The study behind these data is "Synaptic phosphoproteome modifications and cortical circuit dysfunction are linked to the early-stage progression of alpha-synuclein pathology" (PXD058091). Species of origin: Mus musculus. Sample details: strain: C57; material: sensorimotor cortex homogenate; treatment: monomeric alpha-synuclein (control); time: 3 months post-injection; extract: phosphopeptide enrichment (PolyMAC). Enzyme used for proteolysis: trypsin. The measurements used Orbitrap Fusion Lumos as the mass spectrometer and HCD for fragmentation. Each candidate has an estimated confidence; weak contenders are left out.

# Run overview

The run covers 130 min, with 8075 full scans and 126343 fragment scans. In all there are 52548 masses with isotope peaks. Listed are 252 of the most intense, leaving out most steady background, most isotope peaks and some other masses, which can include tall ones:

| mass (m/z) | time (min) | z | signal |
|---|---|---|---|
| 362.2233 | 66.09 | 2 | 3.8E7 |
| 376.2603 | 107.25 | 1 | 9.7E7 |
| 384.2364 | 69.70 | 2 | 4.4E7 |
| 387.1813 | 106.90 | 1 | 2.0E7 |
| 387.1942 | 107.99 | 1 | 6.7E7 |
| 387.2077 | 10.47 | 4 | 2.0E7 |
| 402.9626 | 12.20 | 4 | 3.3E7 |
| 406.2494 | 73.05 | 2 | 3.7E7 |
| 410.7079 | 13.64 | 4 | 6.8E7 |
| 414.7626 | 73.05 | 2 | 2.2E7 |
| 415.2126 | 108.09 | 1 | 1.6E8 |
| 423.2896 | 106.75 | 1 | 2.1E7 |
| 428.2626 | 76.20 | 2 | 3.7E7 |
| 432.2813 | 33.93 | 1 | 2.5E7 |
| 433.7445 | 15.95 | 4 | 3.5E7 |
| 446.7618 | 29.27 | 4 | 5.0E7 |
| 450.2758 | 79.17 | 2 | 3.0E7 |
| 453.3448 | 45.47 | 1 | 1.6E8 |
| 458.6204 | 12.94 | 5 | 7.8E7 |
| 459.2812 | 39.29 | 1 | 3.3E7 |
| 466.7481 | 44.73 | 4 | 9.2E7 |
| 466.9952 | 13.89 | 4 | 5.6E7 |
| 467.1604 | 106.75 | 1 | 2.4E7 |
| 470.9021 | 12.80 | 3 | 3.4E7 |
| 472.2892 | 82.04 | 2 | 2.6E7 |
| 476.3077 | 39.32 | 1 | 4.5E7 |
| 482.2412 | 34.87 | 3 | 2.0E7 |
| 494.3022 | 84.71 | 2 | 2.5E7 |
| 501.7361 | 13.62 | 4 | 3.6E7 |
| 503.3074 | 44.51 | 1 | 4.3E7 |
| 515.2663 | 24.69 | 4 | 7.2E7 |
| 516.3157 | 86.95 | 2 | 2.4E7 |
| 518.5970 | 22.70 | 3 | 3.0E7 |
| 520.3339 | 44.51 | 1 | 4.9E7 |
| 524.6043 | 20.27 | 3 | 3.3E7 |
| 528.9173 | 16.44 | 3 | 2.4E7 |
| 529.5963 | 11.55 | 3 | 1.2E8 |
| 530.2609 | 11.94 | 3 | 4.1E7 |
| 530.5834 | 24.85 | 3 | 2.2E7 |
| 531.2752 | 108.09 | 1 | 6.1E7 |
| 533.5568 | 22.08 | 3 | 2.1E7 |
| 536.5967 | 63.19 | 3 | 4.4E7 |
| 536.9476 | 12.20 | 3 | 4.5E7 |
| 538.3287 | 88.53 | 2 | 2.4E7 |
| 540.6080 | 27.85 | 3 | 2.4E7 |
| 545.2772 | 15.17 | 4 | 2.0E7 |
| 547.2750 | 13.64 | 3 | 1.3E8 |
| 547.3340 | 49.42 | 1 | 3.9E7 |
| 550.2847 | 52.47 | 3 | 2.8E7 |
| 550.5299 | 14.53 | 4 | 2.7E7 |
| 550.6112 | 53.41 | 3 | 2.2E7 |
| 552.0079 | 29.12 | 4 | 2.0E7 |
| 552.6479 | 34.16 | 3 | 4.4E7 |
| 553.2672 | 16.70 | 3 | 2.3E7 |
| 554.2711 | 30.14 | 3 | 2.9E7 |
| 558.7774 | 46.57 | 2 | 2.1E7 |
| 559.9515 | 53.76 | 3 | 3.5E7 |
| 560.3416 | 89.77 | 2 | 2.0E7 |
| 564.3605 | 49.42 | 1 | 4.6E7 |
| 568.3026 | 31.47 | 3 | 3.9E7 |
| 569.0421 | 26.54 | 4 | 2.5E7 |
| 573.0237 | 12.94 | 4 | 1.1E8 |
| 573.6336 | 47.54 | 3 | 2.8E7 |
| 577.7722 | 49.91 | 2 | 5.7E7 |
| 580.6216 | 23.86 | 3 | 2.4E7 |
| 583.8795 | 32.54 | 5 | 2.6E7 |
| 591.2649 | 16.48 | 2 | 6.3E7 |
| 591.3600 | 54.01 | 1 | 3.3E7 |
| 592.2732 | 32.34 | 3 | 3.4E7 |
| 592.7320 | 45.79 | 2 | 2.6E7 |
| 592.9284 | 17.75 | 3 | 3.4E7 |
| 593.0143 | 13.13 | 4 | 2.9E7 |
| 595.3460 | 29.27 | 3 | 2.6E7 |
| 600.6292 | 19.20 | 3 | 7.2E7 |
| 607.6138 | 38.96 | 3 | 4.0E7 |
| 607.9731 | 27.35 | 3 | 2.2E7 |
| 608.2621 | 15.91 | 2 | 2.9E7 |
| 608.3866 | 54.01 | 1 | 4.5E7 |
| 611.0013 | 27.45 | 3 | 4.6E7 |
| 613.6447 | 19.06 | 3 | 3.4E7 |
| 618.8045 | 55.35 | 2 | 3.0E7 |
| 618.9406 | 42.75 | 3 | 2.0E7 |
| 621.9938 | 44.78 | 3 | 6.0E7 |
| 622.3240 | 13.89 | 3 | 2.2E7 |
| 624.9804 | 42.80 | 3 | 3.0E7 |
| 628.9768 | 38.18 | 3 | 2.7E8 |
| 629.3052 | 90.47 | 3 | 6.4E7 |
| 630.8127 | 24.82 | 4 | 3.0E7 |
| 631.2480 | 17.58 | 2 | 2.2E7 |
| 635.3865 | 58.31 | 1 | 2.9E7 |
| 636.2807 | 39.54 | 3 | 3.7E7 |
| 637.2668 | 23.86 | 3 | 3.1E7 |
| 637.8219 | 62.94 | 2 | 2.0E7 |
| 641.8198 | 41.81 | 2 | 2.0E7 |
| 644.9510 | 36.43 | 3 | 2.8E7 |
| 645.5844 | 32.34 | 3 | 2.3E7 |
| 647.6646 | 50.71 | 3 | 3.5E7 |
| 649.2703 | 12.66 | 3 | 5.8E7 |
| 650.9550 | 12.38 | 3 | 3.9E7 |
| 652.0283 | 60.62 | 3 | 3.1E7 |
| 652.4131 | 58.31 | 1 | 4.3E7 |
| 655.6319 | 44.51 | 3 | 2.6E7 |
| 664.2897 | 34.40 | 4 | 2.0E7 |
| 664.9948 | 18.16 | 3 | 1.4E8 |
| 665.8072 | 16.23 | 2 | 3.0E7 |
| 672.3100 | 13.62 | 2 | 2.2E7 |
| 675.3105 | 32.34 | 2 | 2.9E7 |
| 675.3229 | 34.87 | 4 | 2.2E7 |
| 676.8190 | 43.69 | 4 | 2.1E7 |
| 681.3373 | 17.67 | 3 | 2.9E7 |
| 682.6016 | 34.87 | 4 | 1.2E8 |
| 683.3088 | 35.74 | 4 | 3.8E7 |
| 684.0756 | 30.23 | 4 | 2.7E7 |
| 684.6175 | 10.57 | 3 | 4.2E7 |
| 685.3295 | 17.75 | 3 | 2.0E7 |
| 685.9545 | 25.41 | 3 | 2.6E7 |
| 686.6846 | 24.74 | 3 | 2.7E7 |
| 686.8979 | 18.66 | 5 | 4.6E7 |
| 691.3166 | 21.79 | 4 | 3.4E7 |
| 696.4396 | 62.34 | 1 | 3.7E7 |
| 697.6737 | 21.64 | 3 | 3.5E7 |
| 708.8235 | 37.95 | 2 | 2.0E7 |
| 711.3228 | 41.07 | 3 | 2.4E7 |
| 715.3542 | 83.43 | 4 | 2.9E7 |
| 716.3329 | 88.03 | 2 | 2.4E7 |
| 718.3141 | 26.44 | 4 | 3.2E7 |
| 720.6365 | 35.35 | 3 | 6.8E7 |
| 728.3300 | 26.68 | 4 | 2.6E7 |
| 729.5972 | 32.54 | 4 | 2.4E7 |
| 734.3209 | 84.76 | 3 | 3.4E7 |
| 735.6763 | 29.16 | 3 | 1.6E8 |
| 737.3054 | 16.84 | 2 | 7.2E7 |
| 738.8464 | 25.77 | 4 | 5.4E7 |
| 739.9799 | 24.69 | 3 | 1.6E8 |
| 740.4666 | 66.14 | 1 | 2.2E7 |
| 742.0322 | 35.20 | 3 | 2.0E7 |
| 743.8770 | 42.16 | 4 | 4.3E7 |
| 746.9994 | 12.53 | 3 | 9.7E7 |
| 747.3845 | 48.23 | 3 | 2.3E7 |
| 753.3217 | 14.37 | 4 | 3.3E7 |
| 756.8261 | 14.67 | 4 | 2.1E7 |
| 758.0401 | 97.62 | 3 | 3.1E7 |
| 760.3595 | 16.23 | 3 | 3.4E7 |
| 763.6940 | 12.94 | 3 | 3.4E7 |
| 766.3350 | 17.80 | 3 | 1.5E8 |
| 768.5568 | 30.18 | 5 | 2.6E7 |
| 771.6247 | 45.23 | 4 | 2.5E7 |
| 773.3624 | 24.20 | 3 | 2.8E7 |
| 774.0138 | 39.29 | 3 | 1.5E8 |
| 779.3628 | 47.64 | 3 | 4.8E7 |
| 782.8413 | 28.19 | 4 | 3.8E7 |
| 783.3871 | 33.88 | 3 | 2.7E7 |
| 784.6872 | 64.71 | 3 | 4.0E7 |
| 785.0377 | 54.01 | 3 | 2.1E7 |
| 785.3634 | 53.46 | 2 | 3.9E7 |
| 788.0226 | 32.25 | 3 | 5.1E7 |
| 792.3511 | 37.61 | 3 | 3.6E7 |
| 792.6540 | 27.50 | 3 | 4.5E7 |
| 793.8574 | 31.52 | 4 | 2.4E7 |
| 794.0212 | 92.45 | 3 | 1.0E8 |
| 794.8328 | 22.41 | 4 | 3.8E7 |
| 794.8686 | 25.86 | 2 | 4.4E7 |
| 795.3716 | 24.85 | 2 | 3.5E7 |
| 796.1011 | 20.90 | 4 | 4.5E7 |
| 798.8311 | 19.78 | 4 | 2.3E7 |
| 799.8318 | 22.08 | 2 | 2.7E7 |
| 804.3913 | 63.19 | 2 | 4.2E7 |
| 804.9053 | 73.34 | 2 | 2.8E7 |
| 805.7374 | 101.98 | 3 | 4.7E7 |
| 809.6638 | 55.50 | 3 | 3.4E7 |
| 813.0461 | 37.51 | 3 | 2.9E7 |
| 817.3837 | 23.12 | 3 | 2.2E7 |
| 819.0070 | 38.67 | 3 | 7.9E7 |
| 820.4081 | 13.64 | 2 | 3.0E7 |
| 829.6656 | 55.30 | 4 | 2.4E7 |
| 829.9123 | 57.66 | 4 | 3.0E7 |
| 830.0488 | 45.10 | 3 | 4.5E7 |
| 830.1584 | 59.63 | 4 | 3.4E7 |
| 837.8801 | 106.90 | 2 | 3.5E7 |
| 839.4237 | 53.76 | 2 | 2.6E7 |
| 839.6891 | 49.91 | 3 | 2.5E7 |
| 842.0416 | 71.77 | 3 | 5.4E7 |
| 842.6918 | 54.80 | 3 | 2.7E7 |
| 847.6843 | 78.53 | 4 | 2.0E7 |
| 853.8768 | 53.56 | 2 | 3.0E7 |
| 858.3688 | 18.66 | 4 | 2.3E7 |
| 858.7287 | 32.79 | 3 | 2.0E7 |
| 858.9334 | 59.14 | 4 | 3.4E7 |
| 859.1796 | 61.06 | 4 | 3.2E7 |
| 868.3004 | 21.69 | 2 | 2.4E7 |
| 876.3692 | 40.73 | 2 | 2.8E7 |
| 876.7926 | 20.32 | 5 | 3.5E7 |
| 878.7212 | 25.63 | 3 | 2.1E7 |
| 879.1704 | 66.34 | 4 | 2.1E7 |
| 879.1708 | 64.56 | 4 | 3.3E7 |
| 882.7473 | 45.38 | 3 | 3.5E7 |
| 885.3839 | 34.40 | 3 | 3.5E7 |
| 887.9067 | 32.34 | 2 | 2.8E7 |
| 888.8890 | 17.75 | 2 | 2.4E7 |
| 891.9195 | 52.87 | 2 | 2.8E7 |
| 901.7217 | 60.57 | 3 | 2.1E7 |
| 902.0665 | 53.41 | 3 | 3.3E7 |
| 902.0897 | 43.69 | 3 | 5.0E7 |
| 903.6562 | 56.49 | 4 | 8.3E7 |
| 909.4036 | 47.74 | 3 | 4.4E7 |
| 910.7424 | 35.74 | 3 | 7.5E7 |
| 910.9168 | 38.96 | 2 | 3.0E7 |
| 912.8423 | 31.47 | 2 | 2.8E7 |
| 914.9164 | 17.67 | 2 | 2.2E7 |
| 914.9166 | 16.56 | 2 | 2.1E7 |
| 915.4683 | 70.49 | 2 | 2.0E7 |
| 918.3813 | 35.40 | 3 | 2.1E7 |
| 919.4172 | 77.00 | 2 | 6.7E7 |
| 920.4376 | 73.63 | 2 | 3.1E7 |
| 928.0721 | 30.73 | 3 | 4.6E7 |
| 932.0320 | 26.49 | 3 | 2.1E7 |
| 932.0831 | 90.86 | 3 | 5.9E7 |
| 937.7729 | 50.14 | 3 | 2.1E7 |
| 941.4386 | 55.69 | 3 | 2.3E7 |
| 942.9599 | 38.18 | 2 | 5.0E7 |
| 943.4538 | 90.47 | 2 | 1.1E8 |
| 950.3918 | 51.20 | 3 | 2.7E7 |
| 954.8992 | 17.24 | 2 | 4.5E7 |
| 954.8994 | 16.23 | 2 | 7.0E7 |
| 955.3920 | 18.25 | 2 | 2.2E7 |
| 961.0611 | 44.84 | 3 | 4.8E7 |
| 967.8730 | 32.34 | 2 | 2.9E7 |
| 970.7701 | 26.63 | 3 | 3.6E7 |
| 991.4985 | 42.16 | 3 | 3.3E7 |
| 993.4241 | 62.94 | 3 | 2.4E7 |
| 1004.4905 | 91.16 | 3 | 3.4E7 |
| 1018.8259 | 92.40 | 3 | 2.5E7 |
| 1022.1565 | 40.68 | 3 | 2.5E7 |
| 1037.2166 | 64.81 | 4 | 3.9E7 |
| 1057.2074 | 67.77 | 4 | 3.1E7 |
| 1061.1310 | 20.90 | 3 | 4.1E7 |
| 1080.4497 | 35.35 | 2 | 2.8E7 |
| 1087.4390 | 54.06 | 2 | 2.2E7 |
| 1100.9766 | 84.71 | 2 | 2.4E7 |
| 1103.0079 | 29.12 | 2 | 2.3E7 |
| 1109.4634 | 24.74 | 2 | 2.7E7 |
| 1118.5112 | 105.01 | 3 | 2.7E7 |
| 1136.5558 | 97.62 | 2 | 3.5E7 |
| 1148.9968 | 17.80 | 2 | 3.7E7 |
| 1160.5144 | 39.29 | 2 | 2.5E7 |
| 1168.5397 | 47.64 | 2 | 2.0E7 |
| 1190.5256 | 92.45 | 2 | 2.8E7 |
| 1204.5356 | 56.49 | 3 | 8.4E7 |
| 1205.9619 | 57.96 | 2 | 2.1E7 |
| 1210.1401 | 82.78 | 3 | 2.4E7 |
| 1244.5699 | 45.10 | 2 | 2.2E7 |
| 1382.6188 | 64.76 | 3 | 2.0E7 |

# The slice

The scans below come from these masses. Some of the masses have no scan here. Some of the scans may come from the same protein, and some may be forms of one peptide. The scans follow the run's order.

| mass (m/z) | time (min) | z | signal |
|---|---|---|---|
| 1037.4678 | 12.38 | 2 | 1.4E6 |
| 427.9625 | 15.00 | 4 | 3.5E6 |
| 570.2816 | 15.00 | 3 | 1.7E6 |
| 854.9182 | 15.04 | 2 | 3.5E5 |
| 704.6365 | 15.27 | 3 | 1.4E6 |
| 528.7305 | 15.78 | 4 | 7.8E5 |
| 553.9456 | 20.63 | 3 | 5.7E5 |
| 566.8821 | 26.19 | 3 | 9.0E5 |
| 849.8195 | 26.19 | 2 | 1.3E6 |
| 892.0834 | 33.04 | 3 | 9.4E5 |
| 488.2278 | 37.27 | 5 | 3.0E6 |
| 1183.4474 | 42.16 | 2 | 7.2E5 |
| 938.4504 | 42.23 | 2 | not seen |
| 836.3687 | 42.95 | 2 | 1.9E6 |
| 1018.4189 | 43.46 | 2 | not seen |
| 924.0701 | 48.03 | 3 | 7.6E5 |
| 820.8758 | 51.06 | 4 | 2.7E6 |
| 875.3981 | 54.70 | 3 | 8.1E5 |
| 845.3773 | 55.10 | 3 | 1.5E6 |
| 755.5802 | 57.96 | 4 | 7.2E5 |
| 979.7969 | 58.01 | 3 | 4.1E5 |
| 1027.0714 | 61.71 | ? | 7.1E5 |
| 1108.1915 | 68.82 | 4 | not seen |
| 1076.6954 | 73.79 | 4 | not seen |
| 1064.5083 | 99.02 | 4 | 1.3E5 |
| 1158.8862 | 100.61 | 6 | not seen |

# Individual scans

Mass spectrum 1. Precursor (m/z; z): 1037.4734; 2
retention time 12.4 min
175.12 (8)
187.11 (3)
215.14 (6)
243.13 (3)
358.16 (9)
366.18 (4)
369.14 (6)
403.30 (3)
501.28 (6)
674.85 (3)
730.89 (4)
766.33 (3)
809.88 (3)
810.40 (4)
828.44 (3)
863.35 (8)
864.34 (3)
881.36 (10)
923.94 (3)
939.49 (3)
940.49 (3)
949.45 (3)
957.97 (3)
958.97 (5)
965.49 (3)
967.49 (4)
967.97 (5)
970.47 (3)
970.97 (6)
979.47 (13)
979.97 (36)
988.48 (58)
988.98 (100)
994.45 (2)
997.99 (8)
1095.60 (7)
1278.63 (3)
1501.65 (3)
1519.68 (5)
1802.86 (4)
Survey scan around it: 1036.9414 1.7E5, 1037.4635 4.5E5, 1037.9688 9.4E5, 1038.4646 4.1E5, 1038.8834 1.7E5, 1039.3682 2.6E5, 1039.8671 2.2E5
Proposed peptides:
1. EEQELHDIHSTRS[Phospho]KER - 0.55
2. EEQELHDIHS[Phospho]TRSKER - 0.25
3. EEQELHDIHST[Phospho]RSKER - 0.10
Localization is not certain.
Matched peaks under the best match: y1 (175.12), internal LHD (366.18), b3-H2O (369.14), y4-H3PO4 (501.28), y12-H3PO4++ (730.89), b6 (766.33), b7-H2O (863.35), b7-NH3 (864.34), b7 (881.36), y15-H3PO4++ (923.94), precursor-H3PO4++ (988.48), precursor-H3PO4++ M+1 (988.98), b8 (994.45), y9-H3PO4 (1095.60)

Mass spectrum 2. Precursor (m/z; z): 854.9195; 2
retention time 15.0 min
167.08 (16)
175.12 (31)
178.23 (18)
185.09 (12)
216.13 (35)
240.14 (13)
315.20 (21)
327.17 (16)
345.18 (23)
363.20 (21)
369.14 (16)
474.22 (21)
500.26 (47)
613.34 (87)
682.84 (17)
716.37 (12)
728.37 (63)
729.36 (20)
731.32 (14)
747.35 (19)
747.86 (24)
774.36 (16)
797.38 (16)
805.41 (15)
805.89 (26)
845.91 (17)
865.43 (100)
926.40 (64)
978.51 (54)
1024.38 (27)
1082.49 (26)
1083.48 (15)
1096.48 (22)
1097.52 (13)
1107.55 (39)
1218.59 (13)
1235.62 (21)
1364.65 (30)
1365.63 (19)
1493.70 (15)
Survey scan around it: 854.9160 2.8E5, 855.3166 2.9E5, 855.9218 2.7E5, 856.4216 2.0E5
Proposed peptides:
1. SKEEQELHDIHSTR - 0.99
Matched peaks: y1 (175.12), b2 (216.13), b3-H2O (327.17), b3 (345.18), y3 (363.20), b4 (474.22), y4 (500.26), y5 (613.34), y11++ (682.84), y6 (728.37), b6 (731.32), y12++ (747.35), precursor-H2O++ (845.91), y7 (865.43), y8 (978.51), b9 (1096.48), y9 (1107.55), y10-NH3 (1218.59), y10 (1235.62), y11 (1364.65), y12 (1493.70)

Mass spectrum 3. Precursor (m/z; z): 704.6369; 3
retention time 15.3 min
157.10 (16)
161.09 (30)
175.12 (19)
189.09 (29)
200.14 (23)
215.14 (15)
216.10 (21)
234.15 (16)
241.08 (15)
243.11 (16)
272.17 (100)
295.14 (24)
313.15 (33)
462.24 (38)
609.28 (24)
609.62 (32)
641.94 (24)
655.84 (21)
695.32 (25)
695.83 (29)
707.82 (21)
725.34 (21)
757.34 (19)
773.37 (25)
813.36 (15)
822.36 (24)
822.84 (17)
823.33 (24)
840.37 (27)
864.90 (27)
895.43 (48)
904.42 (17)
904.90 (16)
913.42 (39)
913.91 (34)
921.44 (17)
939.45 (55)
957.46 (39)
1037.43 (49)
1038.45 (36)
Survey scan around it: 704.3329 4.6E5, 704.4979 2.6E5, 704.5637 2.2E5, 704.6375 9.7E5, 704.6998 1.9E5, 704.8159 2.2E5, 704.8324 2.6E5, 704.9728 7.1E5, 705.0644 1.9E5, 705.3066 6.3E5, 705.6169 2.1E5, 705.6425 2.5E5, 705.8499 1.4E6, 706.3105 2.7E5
Proposed peptides:
1. STPSQVTSEEKDGHS[Phospho]PMSK - 0.90
Matched peaks: a2 (161.09), b2 (189.09), y2 (234.15), internal PSQ-H2O (295.14), internal PSQ (313.15), y4 (462.24), y17+++ (641.94), y13-H3PO4++ (707.82), y7-H3PO4 (725.34), y14-H3PO4++ (757.34), y7 (823.33), y8-H3PO4 (840.37), y16-H3PO4++ (864.90), y17-H3PO4++ (913.42)

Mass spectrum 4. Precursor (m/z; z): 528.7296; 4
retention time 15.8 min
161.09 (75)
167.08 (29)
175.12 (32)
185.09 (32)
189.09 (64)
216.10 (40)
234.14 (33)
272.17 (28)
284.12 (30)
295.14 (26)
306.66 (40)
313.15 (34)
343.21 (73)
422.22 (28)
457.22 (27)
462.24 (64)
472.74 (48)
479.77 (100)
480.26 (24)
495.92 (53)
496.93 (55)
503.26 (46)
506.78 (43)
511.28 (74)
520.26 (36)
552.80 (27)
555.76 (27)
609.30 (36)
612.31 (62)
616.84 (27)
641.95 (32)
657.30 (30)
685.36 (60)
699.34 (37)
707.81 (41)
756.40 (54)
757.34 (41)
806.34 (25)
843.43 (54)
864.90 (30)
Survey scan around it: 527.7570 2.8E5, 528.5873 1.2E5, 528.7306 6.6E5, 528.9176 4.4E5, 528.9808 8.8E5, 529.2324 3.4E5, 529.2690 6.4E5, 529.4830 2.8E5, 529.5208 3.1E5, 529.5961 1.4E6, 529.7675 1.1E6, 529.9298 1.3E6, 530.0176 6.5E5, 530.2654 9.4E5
Same neutral mass as scan 3, in a different charge state and at about the same time. Shared peaks include scan 3's b2, y2, y4 and y17+++.
Proposed peptides:
1. STPSQVTSEEKDGHS[Phospho]PMSK - 0.75
2. STPSQVTS[Phospho]EEKDGHSPMSK - 0.10
Localization is not certain.
Matched peaks under the best match: a2 (161.09), b2 (189.09), y2 (234.14), internal PSQ-H2O (295.14), internal PSQ (313.15), y4 (462.24), y17+++ (641.95), y12-H3PO4++ (657.30), y13-H3PO4++ (707.81), y14-H3PO4++ (757.34), y14++ (806.34), y16-H3PO4++ (864.90)

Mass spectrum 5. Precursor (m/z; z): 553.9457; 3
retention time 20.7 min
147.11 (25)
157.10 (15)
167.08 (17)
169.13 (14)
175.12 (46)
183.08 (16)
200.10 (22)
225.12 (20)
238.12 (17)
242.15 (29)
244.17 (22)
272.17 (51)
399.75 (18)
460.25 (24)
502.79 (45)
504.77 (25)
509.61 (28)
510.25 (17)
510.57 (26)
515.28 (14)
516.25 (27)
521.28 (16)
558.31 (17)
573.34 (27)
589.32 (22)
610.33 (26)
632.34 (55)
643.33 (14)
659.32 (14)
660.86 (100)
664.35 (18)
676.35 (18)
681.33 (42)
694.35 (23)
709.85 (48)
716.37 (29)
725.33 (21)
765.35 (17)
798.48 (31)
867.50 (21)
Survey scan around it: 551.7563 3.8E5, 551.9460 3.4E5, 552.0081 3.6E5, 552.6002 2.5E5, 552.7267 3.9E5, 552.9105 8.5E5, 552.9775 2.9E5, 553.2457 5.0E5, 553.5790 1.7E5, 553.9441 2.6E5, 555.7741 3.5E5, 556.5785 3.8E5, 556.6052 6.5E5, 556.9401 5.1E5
Proposed peptides:
1. LQTSQHS[Phospho]PKLGVER - 0.99
Matched peaks: internal GV (157.10), y1 (175.12), b2-NH3 (225.12), b2 (242.15), y7++ (399.75), y4 (460.25), y9-H3PO4++ (502.79), y5 (573.34), y11-H3PO4++ (610.33), y11++ (659.32), y12-H3PO4++ (660.86), y12++ (709.85), y13-NH3++ (765.35), y7 (798.48), y8-H3PO4 (867.50)

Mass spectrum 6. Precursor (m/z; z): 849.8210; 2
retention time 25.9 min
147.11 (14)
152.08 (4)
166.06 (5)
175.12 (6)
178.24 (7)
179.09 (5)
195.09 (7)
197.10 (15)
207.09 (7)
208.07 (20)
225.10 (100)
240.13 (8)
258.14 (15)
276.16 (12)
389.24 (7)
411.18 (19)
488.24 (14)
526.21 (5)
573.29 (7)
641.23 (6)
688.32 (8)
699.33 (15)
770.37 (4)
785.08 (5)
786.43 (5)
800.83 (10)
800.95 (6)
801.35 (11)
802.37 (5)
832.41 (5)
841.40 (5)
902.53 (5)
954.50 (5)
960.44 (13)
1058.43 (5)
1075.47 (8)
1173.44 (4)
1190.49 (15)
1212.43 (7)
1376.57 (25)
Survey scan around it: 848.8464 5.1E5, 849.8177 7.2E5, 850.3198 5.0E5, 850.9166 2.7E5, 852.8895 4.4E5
Proposed peptides:
1. SHWDDGTNDS[Phospho]DLEK - 0.98
Matched peaks: y1 (147.11), a2 (197.10), b2-H2O (207.09), b2 (225.10), y2-H2O (258.14), y2 (276.16), y3 (389.24), b3 (411.18), b4 (526.21), y5-H3PO4 (573.29), b5 (641.23), precursor-H3PO4++ (800.83), y7-H3PO4 (802.37), y9-H3PO4 (960.44), y10-H3PO4 (1075.47), y10 (1173.44), y11-H3PO4 (1190.49), b11-H3PO4 (1212.43), y12-H3PO4 (1376.57)

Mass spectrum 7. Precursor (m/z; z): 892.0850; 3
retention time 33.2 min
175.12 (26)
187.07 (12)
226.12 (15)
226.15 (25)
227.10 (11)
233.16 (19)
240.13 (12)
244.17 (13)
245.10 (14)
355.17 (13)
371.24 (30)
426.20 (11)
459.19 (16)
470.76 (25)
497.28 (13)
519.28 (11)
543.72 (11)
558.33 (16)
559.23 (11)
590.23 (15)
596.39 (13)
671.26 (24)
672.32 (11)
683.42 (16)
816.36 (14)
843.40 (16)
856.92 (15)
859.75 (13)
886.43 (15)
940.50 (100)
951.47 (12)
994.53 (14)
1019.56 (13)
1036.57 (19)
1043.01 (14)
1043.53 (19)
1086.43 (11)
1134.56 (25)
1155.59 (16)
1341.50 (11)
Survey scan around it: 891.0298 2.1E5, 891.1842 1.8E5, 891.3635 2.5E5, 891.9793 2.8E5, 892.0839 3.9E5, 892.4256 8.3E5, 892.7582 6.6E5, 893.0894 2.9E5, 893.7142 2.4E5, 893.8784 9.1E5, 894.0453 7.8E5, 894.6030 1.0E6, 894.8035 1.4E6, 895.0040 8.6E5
Proposed peptides:
1. EGASLLSHS[Phospho]PGTSSQSQPC[Carbamidomethyl]SPKPVR - 0.40
2. EGAS[Phospho]LLSHSPGTSSQSQPC[Carbamidomethyl]SPKPVR - 0.25
3. EGASLLS[Phospho]HSPGTSSQSQPC[Carbamidomethyl]SPKPVR - 0.20
Localization is not certain.
Matched peaks under the best match: y1 (175.12), b2 (187.07), y3 (371.24), y8++ (470.76), y5 (596.39), y6 (683.42), y16++ (856.92), y8 (940.50), y10 (1155.59)

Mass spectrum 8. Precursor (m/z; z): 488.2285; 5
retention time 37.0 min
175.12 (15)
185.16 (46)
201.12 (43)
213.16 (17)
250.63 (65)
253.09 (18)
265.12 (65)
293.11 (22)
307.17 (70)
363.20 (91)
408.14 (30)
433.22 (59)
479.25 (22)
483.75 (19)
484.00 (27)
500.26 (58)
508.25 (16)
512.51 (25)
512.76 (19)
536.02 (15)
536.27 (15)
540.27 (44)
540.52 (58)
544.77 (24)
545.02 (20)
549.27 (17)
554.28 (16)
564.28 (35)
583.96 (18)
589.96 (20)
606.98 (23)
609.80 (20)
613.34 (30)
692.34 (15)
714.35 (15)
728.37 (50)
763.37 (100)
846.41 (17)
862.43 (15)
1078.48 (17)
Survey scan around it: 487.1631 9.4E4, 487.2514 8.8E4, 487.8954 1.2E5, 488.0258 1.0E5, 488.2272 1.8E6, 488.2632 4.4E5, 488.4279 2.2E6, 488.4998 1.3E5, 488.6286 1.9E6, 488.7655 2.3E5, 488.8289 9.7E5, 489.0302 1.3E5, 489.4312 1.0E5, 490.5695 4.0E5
Against scan 2, this peptide measures about 728.28 Da heavier. Recurring here: that scan's y1, y3, y4, y5 and y6.
Proposed peptides:
1. YEDIKS[Phospho]KEEQELHDIHSTR - 0.99
Matched peaks: y1 (175.12), y4++ (250.63), internal HD (253.09), a2 (265.12), b2 (293.11), y5++ (307.17), y3 (363.20), b3 (408.14), y7++ (433.22), y4 (500.26), internal QELH (508.25), y9++ (554.28), y10-NH3++ (609.80), y5 (613.34), y6 (728.37)

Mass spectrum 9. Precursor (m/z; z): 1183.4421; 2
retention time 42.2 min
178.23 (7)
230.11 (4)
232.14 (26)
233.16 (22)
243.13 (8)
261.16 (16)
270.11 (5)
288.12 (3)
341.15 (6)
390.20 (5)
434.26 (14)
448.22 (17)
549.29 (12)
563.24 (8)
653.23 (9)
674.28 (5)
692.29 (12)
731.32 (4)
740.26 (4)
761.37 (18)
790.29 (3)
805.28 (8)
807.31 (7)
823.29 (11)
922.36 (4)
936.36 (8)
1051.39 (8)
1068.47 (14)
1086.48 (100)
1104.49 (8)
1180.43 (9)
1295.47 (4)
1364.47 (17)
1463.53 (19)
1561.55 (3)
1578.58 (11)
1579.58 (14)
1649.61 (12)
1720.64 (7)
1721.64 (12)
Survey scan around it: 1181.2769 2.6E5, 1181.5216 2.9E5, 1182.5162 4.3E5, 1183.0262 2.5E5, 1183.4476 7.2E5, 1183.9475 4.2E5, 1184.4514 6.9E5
Proposed peptides:
1. FLESAAADVS[Phospho]DEDEDEDTDGR - 0.99
Matched peaks: internal SAA (230.11), y2 (232.14), a2 (233.16), internal LE (243.13), b2 (261.16), internal ESA-H2O (270.11), internal ESA (288.12), b3 (390.20), y4 (448.22), y5 (563.24), y6-H2O (674.28), y6 (692.29), y7-NH3 (790.29), y7 (807.31), y8 (936.36), y9 (1051.39), y10 (1180.43), y11 (1295.47), y12-H3PO4 (1364.47), y13-H3PO4 (1463.53), y13 (1561.55), y14-H3PO4 (1578.58), y14-H3PO4 M+1 (1579.58), y15-H3PO4 (1649.61), y16-H3PO4 (1720.64), y16-H3PO4 M+1 (1721.64)

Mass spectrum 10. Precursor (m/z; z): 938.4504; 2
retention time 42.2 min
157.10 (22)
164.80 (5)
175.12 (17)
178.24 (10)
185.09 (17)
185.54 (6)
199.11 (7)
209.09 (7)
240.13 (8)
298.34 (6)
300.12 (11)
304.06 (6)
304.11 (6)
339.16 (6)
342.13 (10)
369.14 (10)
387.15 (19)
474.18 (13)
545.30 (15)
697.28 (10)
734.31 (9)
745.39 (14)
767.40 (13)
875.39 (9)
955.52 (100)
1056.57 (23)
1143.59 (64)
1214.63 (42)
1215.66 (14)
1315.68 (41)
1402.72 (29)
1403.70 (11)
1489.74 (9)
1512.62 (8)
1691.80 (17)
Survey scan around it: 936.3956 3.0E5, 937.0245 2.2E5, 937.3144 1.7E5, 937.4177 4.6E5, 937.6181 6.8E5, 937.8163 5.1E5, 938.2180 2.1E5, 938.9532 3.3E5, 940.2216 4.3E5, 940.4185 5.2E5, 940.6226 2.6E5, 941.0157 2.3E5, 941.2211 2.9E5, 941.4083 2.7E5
Proposed peptides:
1. SPSDSSTASTPIAEQIER - 0.99
Matched peaks: a2 (157.10), y1 (175.12), b2 (185.09), internal TP (199.11), internal PSD (300.12), b4-H2O (369.14), b4 (387.15), b5 (474.18), y4 (545.30), y6 (745.39), y8 (955.52), y9 (1056.57), y10 (1143.59), y11 (1214.63), y12 (1315.68), y13 (1402.72), y14 (1489.74), y16 (1691.80)

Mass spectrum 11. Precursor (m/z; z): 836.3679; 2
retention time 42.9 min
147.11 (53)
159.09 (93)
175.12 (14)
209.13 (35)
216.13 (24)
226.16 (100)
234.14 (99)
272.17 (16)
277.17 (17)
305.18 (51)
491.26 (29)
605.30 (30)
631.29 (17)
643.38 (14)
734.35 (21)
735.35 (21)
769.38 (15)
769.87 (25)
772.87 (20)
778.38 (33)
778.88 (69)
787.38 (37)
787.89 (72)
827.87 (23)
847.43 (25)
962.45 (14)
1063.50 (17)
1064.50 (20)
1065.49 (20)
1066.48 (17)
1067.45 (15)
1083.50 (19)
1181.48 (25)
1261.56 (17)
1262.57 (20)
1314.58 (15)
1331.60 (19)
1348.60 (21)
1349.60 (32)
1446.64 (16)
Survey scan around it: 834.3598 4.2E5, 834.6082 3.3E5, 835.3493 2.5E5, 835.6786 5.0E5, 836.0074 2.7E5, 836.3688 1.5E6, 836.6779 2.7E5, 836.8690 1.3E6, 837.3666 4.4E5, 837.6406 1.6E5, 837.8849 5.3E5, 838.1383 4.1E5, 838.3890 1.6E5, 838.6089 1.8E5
Proposed peptides:
1. KPSS[Phospho]ETDIENWASK - 0.60
2. KPS[Phospho]SETDIENWASK - 0.35
Localization is not certain.
Matched peaks under the best match: y1 (147.11), immonium W (159.09), b2-NH3 (209.13), y2-H2O (216.13), b2 (226.16), y2 (234.14), y3 (305.18), y4 (491.26), y5 (605.30), y11-H3PO4++ (631.29), y6 (734.35), precursor-H3PO4++ (787.38), y7 (847.43), y8 (962.45), y9 (1063.50), y9 M+1 (1064.50), b10-H3PO4 (1083.50), b10 (1181.48), y11-H3PO4 (1261.56), y11-H3PO4 M+1 (1262.57), y12-H3PO4 (1348.60), y12-H3PO4 M+1 (1349.60)

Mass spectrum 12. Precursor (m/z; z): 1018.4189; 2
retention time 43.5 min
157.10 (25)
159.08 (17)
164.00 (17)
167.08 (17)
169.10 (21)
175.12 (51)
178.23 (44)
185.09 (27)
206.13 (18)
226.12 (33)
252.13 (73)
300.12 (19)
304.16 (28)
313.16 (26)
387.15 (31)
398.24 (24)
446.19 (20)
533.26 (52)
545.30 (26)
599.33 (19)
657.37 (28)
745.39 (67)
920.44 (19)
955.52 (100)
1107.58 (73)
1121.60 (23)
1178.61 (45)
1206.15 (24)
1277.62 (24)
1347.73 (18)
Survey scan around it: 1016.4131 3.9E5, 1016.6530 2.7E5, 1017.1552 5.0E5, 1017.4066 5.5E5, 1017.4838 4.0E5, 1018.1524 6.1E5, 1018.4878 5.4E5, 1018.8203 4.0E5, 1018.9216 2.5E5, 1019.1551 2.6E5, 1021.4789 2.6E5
Proposed peptides:
1. SPSDSST[Phospho]AST[Phospho]PIAEQIER - 0.15
2. SPSDSS[Phospho]TAST[Phospho]PIAEQIER - 0.15
3. SPSDS[Phospho]STAST[Phospho]PIAEQIER - 0.10
4. SPSDSSTAS[Phospho]T[Phospho]PIAEQIER - 0.10
5. none of these - 0.50
Localization is not certain.
Matched peaks under the best match: a2 (157.10), b2-H2O (167.08), y1 (175.12), b2 (185.09), internal PSD (300.12), y2 (304.16), b4 (387.15), y4 (545.30), y6 (745.39), y8 (955.52)

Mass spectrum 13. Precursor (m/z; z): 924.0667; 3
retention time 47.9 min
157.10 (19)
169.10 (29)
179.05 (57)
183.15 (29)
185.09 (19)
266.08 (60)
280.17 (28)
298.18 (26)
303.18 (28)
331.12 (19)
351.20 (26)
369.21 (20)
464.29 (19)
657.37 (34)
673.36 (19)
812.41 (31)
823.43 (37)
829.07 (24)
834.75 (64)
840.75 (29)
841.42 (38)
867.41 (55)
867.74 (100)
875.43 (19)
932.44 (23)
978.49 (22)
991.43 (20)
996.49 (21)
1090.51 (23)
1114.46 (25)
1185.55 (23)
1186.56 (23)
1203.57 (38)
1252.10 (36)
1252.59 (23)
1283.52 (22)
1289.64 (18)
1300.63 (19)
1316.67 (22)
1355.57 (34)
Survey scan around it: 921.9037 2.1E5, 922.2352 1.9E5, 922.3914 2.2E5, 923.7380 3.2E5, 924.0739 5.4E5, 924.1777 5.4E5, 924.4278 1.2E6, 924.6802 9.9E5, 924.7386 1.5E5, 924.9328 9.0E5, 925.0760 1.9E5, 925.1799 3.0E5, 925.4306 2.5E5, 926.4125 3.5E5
Proposed peptides:
1. APISLSQDPS[Phospho]PPLNGSTTS[Phospho]C[Carbamidomethyl]GPDRR - 0.10
2. APISLSQDPS[Phospho]PPLNGS[Phospho]TTSC[Carbamidomethyl]GPDRR - 0.10
3. APISLSQDPS[Phospho]PPLNGST[Phospho]TSC[Carbamidomethyl]GPDRR - 0.05
4. APISLSQDPSPPLNGS[Phospho]TTS[Phospho]C[Carbamidomethyl]GPDRR - 0.05
5. none of these - 0.70
Localization is not certain.
Matched peaks under the best match: b2 (169.10), b4-H2O (351.20), b4 (369.21), b5-H2O (464.29), b8 (812.41), b10-H3PO4 (978.49), y23-H3PO4++ (1252.59)

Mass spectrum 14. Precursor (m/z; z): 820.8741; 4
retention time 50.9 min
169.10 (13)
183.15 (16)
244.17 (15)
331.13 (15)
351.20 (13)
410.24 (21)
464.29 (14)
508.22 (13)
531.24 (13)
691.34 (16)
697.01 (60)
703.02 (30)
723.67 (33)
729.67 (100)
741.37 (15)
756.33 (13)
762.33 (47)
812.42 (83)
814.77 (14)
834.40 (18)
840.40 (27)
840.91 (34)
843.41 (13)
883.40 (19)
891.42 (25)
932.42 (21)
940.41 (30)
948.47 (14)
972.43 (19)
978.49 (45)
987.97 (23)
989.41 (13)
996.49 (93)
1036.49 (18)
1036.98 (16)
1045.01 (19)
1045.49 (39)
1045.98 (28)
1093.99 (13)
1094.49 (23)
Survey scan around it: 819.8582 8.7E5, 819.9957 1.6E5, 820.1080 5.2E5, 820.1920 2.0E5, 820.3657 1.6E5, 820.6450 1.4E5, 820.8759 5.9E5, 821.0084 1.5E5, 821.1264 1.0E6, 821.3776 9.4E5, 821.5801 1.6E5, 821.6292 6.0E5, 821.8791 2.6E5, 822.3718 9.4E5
Proposed peptides:
1. APISLSQDPSPPLNGS[Phospho]TTSC[Carbamidomethyl]GPDRRTPS[Phospho]PK - 0.30
2. APISLSQDPSPPLNGSTTS[Phospho]C[Carbamidomethyl]GPDRRTPS[Phospho]PK - 0.20
3. APISLSQDPSPPLNGST[Phospho]TSC[Carbamidomethyl]GPDRRTPS[Phospho]PK - 0.15
4. APISLSQDPSPPLNGSTT[Phospho]SC[Carbamidomethyl]GPDRRTPS[Phospho]PK - 0.10
5. none of these - 0.25
Localization is not certain.
Matched peaks under the best match: b2 (169.10), y2 (244.17), internal SQD (331.13), b4-H2O (351.20), y4-H3PO4 (410.24), b5-H2O (464.29), y4 (508.22), y20+++ (762.33), b8 (812.42), y16-H3PO4++ (883.40), b25+++ (891.42), y17-H3PO4++ (940.41), b10-H2O (978.49), y17++ (989.41), b10 (996.49), y8 (1036.49), y19-H3PO4++ (1045.49), y20-H3PO4++ (1093.99), y19++ (1094.49)

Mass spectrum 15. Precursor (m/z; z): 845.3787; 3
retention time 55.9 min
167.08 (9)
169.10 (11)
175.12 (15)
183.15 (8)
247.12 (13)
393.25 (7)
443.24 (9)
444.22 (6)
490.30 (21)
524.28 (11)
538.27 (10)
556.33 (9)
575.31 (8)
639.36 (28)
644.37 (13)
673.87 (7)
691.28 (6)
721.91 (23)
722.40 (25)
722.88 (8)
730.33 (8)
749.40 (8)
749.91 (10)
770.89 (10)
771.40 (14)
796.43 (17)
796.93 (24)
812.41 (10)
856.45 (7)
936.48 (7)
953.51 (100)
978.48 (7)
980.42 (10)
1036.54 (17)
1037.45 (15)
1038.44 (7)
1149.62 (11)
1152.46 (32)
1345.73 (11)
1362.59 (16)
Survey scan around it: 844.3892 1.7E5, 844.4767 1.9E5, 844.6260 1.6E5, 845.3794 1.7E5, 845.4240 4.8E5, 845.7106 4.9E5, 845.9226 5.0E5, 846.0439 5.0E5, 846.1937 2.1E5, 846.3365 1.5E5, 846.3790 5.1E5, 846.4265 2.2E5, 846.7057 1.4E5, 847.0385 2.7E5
Proposed peptides:
1. APISLSQDPS[Phospho]PPLNGSTTSC[Carbamidomethyl]GPDR - 0.75
2. none of these - 0.25
Matched peaks: b2 (169.10), y1 (175.12), y4 (444.22), y6 (691.28), b8 (812.41), b10-H3PO4 (978.48)

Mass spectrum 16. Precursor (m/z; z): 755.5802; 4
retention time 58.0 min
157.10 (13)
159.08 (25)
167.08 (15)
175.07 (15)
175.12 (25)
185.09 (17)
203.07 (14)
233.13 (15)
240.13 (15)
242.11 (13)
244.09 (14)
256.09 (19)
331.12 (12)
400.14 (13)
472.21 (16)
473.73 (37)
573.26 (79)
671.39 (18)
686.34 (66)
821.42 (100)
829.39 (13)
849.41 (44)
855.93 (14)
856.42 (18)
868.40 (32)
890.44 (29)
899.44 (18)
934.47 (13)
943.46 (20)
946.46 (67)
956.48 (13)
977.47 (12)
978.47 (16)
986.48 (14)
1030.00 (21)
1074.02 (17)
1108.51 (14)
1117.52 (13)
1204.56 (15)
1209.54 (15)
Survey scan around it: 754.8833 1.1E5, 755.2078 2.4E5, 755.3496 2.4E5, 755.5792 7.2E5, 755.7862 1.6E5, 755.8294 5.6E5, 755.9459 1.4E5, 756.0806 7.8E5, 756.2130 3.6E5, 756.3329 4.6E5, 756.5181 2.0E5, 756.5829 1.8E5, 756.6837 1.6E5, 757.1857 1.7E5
Proposed peptides:
1. ASDSGPSSSSSSSSS[Phospho]PPRTPFPYITC[Carbamidomethyl]HR - 0.85
2. none of these - 0.15
Matched peaks: internal PS-CO (157.10), b2 (159.08), internal PS-H2O (167.08), internal SS (175.07), y1 (175.12), internal PS (185.09), internal SD (203.07), internal SGP (242.11), b3-H2O (256.09), b5-H2O (400.14), y3 (472.21), y7++ (473.73), y4 (573.26), y5 (686.34), y13++ (821.42), y6 (849.41), y14-H3PO4++ (855.93), y15-H3PO4++ (899.44), y7 (946.46), y17-H3PO4++ (986.48), y18-H3PO4++ (1030.00), y21++ (1209.54)

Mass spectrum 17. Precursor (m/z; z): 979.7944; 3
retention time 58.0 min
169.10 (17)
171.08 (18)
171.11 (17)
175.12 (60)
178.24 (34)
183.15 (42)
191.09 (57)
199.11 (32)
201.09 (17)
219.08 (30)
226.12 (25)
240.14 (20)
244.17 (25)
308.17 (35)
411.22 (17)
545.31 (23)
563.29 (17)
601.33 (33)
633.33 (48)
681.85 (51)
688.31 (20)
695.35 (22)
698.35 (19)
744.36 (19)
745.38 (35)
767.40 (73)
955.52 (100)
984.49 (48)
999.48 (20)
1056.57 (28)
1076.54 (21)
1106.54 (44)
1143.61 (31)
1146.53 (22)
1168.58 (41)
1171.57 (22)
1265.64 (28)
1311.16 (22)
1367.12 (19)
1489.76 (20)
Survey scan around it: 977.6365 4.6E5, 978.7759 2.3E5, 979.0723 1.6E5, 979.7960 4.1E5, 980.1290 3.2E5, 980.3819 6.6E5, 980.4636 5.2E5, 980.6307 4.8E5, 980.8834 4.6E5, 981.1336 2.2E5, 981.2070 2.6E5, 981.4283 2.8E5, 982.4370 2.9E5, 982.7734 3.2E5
Proposed peptides:
1. M[Oxidation]APTPIPTRS[Phospho]PSDSSTASTPIAEQIER with an M+1 precursor - 0.55
2. M[Oxidation]APTPIPTRSPS[Phospho]DSSTASTPIAEQIER with an M+1 precursor - 0.10
3. M[Oxidation]APTPIPT[Phospho]RSPSDSSTASTPIAEQIER with an M+1 precursor - 0.10
4. none of these - 0.25
Localization is not certain.
Matched peaks under the best match: y1 (175.12), a2 (191.09), b2 (219.08), y4 (545.31), y10-H2O++ (563.29), y6 (745.38), y8 (955.52), y9 (1056.57), y21-H3PO4++ (1106.54), y10 (1143.61), y21-H2O++ (1146.53), y14 (1489.76)

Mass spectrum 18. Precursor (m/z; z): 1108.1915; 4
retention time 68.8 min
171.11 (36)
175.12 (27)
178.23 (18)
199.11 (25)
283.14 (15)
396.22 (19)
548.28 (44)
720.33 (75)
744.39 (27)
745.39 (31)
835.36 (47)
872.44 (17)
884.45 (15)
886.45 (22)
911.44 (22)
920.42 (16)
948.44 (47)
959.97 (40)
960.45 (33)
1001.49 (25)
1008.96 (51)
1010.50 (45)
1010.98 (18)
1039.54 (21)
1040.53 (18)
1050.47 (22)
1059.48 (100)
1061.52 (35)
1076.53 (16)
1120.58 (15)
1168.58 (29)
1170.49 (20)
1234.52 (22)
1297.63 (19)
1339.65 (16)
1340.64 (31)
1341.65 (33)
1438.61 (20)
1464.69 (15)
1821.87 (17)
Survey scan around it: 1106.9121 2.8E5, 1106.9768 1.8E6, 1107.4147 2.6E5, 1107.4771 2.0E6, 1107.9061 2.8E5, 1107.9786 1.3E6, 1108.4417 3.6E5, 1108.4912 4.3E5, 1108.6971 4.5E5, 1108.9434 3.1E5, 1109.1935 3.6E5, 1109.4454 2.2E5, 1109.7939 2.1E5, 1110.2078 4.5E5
Proposed peptides:
1. KLPANISEDAEEGEVS[Phospho]DEDS[Phospho]ADEMEDDC[Carbamidomethyl]KLLN[Deamidated]GDASTNR - 0.90
Matched peaks: y1 (175.12), internal PAN (283.14), internal LPAN (396.22), y5 (548.28), y7 (720.33), y8 (835.36), y9 (948.44), b10 (1039.54), y10 (1061.52), b11 (1168.58), b12 (1297.63), y13 (1464.69)

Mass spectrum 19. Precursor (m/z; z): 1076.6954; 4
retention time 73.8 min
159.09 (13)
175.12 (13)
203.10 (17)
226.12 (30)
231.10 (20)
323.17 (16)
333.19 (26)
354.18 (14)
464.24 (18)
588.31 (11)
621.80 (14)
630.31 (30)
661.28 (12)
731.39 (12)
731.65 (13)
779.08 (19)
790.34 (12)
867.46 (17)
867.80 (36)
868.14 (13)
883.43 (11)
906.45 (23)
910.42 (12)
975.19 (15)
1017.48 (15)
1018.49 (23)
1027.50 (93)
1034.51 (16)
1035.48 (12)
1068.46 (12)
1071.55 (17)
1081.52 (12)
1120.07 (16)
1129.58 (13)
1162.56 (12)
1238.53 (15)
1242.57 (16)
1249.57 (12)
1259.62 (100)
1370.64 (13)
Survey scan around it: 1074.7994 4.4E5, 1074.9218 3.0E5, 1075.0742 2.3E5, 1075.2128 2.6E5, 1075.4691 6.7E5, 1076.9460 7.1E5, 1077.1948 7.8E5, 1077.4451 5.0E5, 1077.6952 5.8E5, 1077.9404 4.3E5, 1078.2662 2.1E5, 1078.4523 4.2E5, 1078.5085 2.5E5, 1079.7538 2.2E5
Proposed peptides:
1. YGTELNQGDMKPPS[Phospho]YDS[Phospho]DEGNETEVQPQQNSQLMWK - 0.15
2. YGTELNQGDMKPPS[Phospho]YDSDEGNET[Phospho]EVQPQQNSQLMWK - 0.10
3. YGTELNQGDMKPPSYDS[Phospho]DEGNET[Phospho]EVQPQQNSQLMWK - 0.10
4. YGTELNQGDMKPPS[Phospho]Y[Phospho]DSDEGNETEVQPQQNSQLMWK - 0.05
5. none of these - 0.60
Localization is not certain.
Matched peaks under the best match: immonium W (159.09), y2 (333.19), internal QPQ (354.18), y3 (464.24), y10-NH3++ (621.80), y10++ (630.31), b6-NH3 (661.28), y7 (906.45), y8-NH3 (1017.48), y8 (1034.51), y9 (1162.56), y10 (1259.62), y11-NH3 (1370.64)

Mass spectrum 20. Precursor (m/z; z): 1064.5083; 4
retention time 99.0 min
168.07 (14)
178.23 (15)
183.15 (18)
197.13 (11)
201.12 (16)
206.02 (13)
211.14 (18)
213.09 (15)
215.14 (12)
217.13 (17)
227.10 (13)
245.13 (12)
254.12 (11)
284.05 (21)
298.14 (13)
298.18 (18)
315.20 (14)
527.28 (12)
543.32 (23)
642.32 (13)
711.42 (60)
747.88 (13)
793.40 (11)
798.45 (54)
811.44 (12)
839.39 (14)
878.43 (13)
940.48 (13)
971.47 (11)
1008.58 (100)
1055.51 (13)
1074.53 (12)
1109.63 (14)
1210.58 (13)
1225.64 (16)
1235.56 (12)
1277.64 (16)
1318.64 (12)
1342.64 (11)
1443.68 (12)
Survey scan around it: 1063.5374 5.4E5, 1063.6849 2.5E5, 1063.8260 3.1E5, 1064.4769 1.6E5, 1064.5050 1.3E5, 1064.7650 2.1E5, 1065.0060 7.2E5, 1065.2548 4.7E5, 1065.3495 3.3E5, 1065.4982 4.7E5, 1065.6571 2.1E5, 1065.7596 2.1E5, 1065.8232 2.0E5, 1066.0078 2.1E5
Proposed peptides:
1. FPPGLEVAEQSS[Phospho]GELGPGNEPAAHS[Phospho]LWDLTPLSPAPLASR - 0.20
2. FPPGLEVAEQS[Phospho]SGELGPGNEPAAHS[Phospho]LWDLTPLSPAPLASR - 0.15
3. FPPGLEVAEQS[Phospho]S[Phospho]GELGPGNEPAAHSLWDLTPLSPAPLASR - 0.15
4. none of these - 0.50
Localization is not certain.
Matched peaks under the best match: internal PL-CO (183.15), internal LT-H2O (197.13), internal LS (201.12), internal PL (211.14), internal LT (215.14), a2 (217.13), internal EP (227.10), b2 (245.13), internal EPA (298.14), internal PLS (298.18), y5 (543.32), y7 (711.42), y8 (798.45), b8 (811.44), b9 (940.48), y10 (1008.58), y11 (1109.63)

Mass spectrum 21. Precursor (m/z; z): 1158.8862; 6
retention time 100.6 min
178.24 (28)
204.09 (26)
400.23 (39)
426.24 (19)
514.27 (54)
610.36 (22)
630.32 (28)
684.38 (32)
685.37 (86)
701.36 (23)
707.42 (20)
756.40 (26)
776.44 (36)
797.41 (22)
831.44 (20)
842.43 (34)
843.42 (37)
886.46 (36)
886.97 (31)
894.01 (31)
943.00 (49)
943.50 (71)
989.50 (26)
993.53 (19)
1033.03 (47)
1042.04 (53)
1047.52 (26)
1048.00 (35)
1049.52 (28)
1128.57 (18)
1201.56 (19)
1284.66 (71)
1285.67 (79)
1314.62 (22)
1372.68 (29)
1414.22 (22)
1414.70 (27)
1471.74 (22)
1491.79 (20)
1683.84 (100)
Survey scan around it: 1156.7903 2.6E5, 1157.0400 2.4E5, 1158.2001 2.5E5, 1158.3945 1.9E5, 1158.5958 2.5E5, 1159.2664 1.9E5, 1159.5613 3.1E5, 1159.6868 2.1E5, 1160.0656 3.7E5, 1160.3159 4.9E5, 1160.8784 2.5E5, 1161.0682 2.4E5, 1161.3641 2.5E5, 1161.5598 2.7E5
Proposed peptides: none found

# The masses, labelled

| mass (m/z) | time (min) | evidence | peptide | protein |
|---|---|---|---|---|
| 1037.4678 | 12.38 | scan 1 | EEQELHDIHSTRS[Phospho]KER (site uncertain) | Gpm6a |
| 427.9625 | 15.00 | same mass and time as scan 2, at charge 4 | SKEEQELHDIHSTR | Gpm6a |
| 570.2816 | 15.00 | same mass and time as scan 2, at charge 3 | SKEEQELHDIHSTR | Gpm6a |
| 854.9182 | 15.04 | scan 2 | SKEEQELHDIHSTR | Gpm6a |
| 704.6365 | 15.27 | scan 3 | STPSQVTSEEKDGHS[Phospho]PMSK | Map1a |
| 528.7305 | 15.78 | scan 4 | STPSQVTSEEKDGHS[Phospho]PMSK (site uncertain) | Map1a |
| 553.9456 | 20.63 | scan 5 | LQTSQHS[Phospho]PKLGVER | Iqsec3 |
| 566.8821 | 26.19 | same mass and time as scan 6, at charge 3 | SHWDDGTNDS[Phospho]DLEK | Map1a |
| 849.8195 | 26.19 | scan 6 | SHWDDGTNDS[Phospho]DLEK | Map1a |
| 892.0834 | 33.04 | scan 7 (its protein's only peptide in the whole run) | EGASLLSHS[Phospho]PGTSSQSQPC[Carbamidomethyl]SPKPVR (site uncertain) | Pcif1 (rests on one peptide) |
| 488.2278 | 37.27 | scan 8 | YEDIKS[Phospho]KEEQELHDIHSTR | Gpm6a |
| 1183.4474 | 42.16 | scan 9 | FLESAAADVS[Phospho]DEDEDEDTDGR | Strn |
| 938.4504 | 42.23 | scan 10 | SPSDSSTASTPIAEQIER | Dbn1 |
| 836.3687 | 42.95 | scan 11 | KPSS[Phospho]ETDIENWASK (site uncertain) | Arhgap39 |
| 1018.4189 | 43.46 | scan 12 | SPSDSST[Phospho]AST[Phospho]PIAEQIER (only a guess) | Dbn1, if the peptide is right |
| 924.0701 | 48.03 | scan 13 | APISLSQDPS[Phospho]PPLNGSTTS[Phospho]C[Carbamidomethyl]GPDRR (only a guess) | Map1a, if the peptide is right |
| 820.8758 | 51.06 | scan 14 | APISLSQDPSPPLNGS[Phospho]TTSC[Carbamidomethyl]GPDRRTPS[Phospho]PK (only a guess) | Map1a, if the peptide is right |
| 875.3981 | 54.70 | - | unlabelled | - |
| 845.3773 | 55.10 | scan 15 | APISLSQDPS[Phospho]PPLNGSTTSC[Carbamidomethyl]GPDR (uncertain) | Map1a, if the peptide is right |
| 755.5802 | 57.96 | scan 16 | ASDSGPSSSSSSSSS[Phospho]PPRTPFPYITC[Carbamidomethyl]HR | Dbn1 |
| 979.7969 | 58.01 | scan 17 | M[Oxidation]APTPIPTRS[Phospho]PSDSSTASTPIAEQIER with an M+1 precursor (uncertain) | Dbn1, if the peptide is right |
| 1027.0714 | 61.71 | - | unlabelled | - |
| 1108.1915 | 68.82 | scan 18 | KLPANISEDAEEGEVS[Phospho]DEDS[Phospho]ADEMEDDC[Carbamidomethyl]KLLN[Deamidated]GDASTNR | Plch2 |
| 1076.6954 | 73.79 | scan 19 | YGTELNQGDMKPPS[Phospho]YDS[Phospho]DEGNETEVQPQQNSQLMWK (only a guess) | Strn, if the peptide is right |
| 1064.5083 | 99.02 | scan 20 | FPPGLEVAEQSS[Phospho]GELGPGNEPAAHS[Phospho]LWDLTPLSPAPLASR (only a guess) | Map1a, if the peptide is right |
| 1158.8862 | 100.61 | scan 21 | unlabelled | - |

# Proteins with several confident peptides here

- Scans 1, 2 and 8: 3 peptides of Neuronal membrane glycoprotein M6-a (Gpm6a, P35802). These scans cover residues 251-273 of its 278 residues.
- Scans 3, 4 and 6: 2 peptides of Microtubule-associated protein 1A (Map1a, Q9QYR6). These scans cover residues 2073-2086 and 2623-2641 of its 2776 residues. Scans 13, 14, 15 and 20 may belong here too.
- Scans 10 and 16: 2 peptides of Drebrin (Dbn1, Q9QXS6). These scans cover residues 330-357 and 385-402 of its 706 residues. Scans 12 and 17 may belong here too.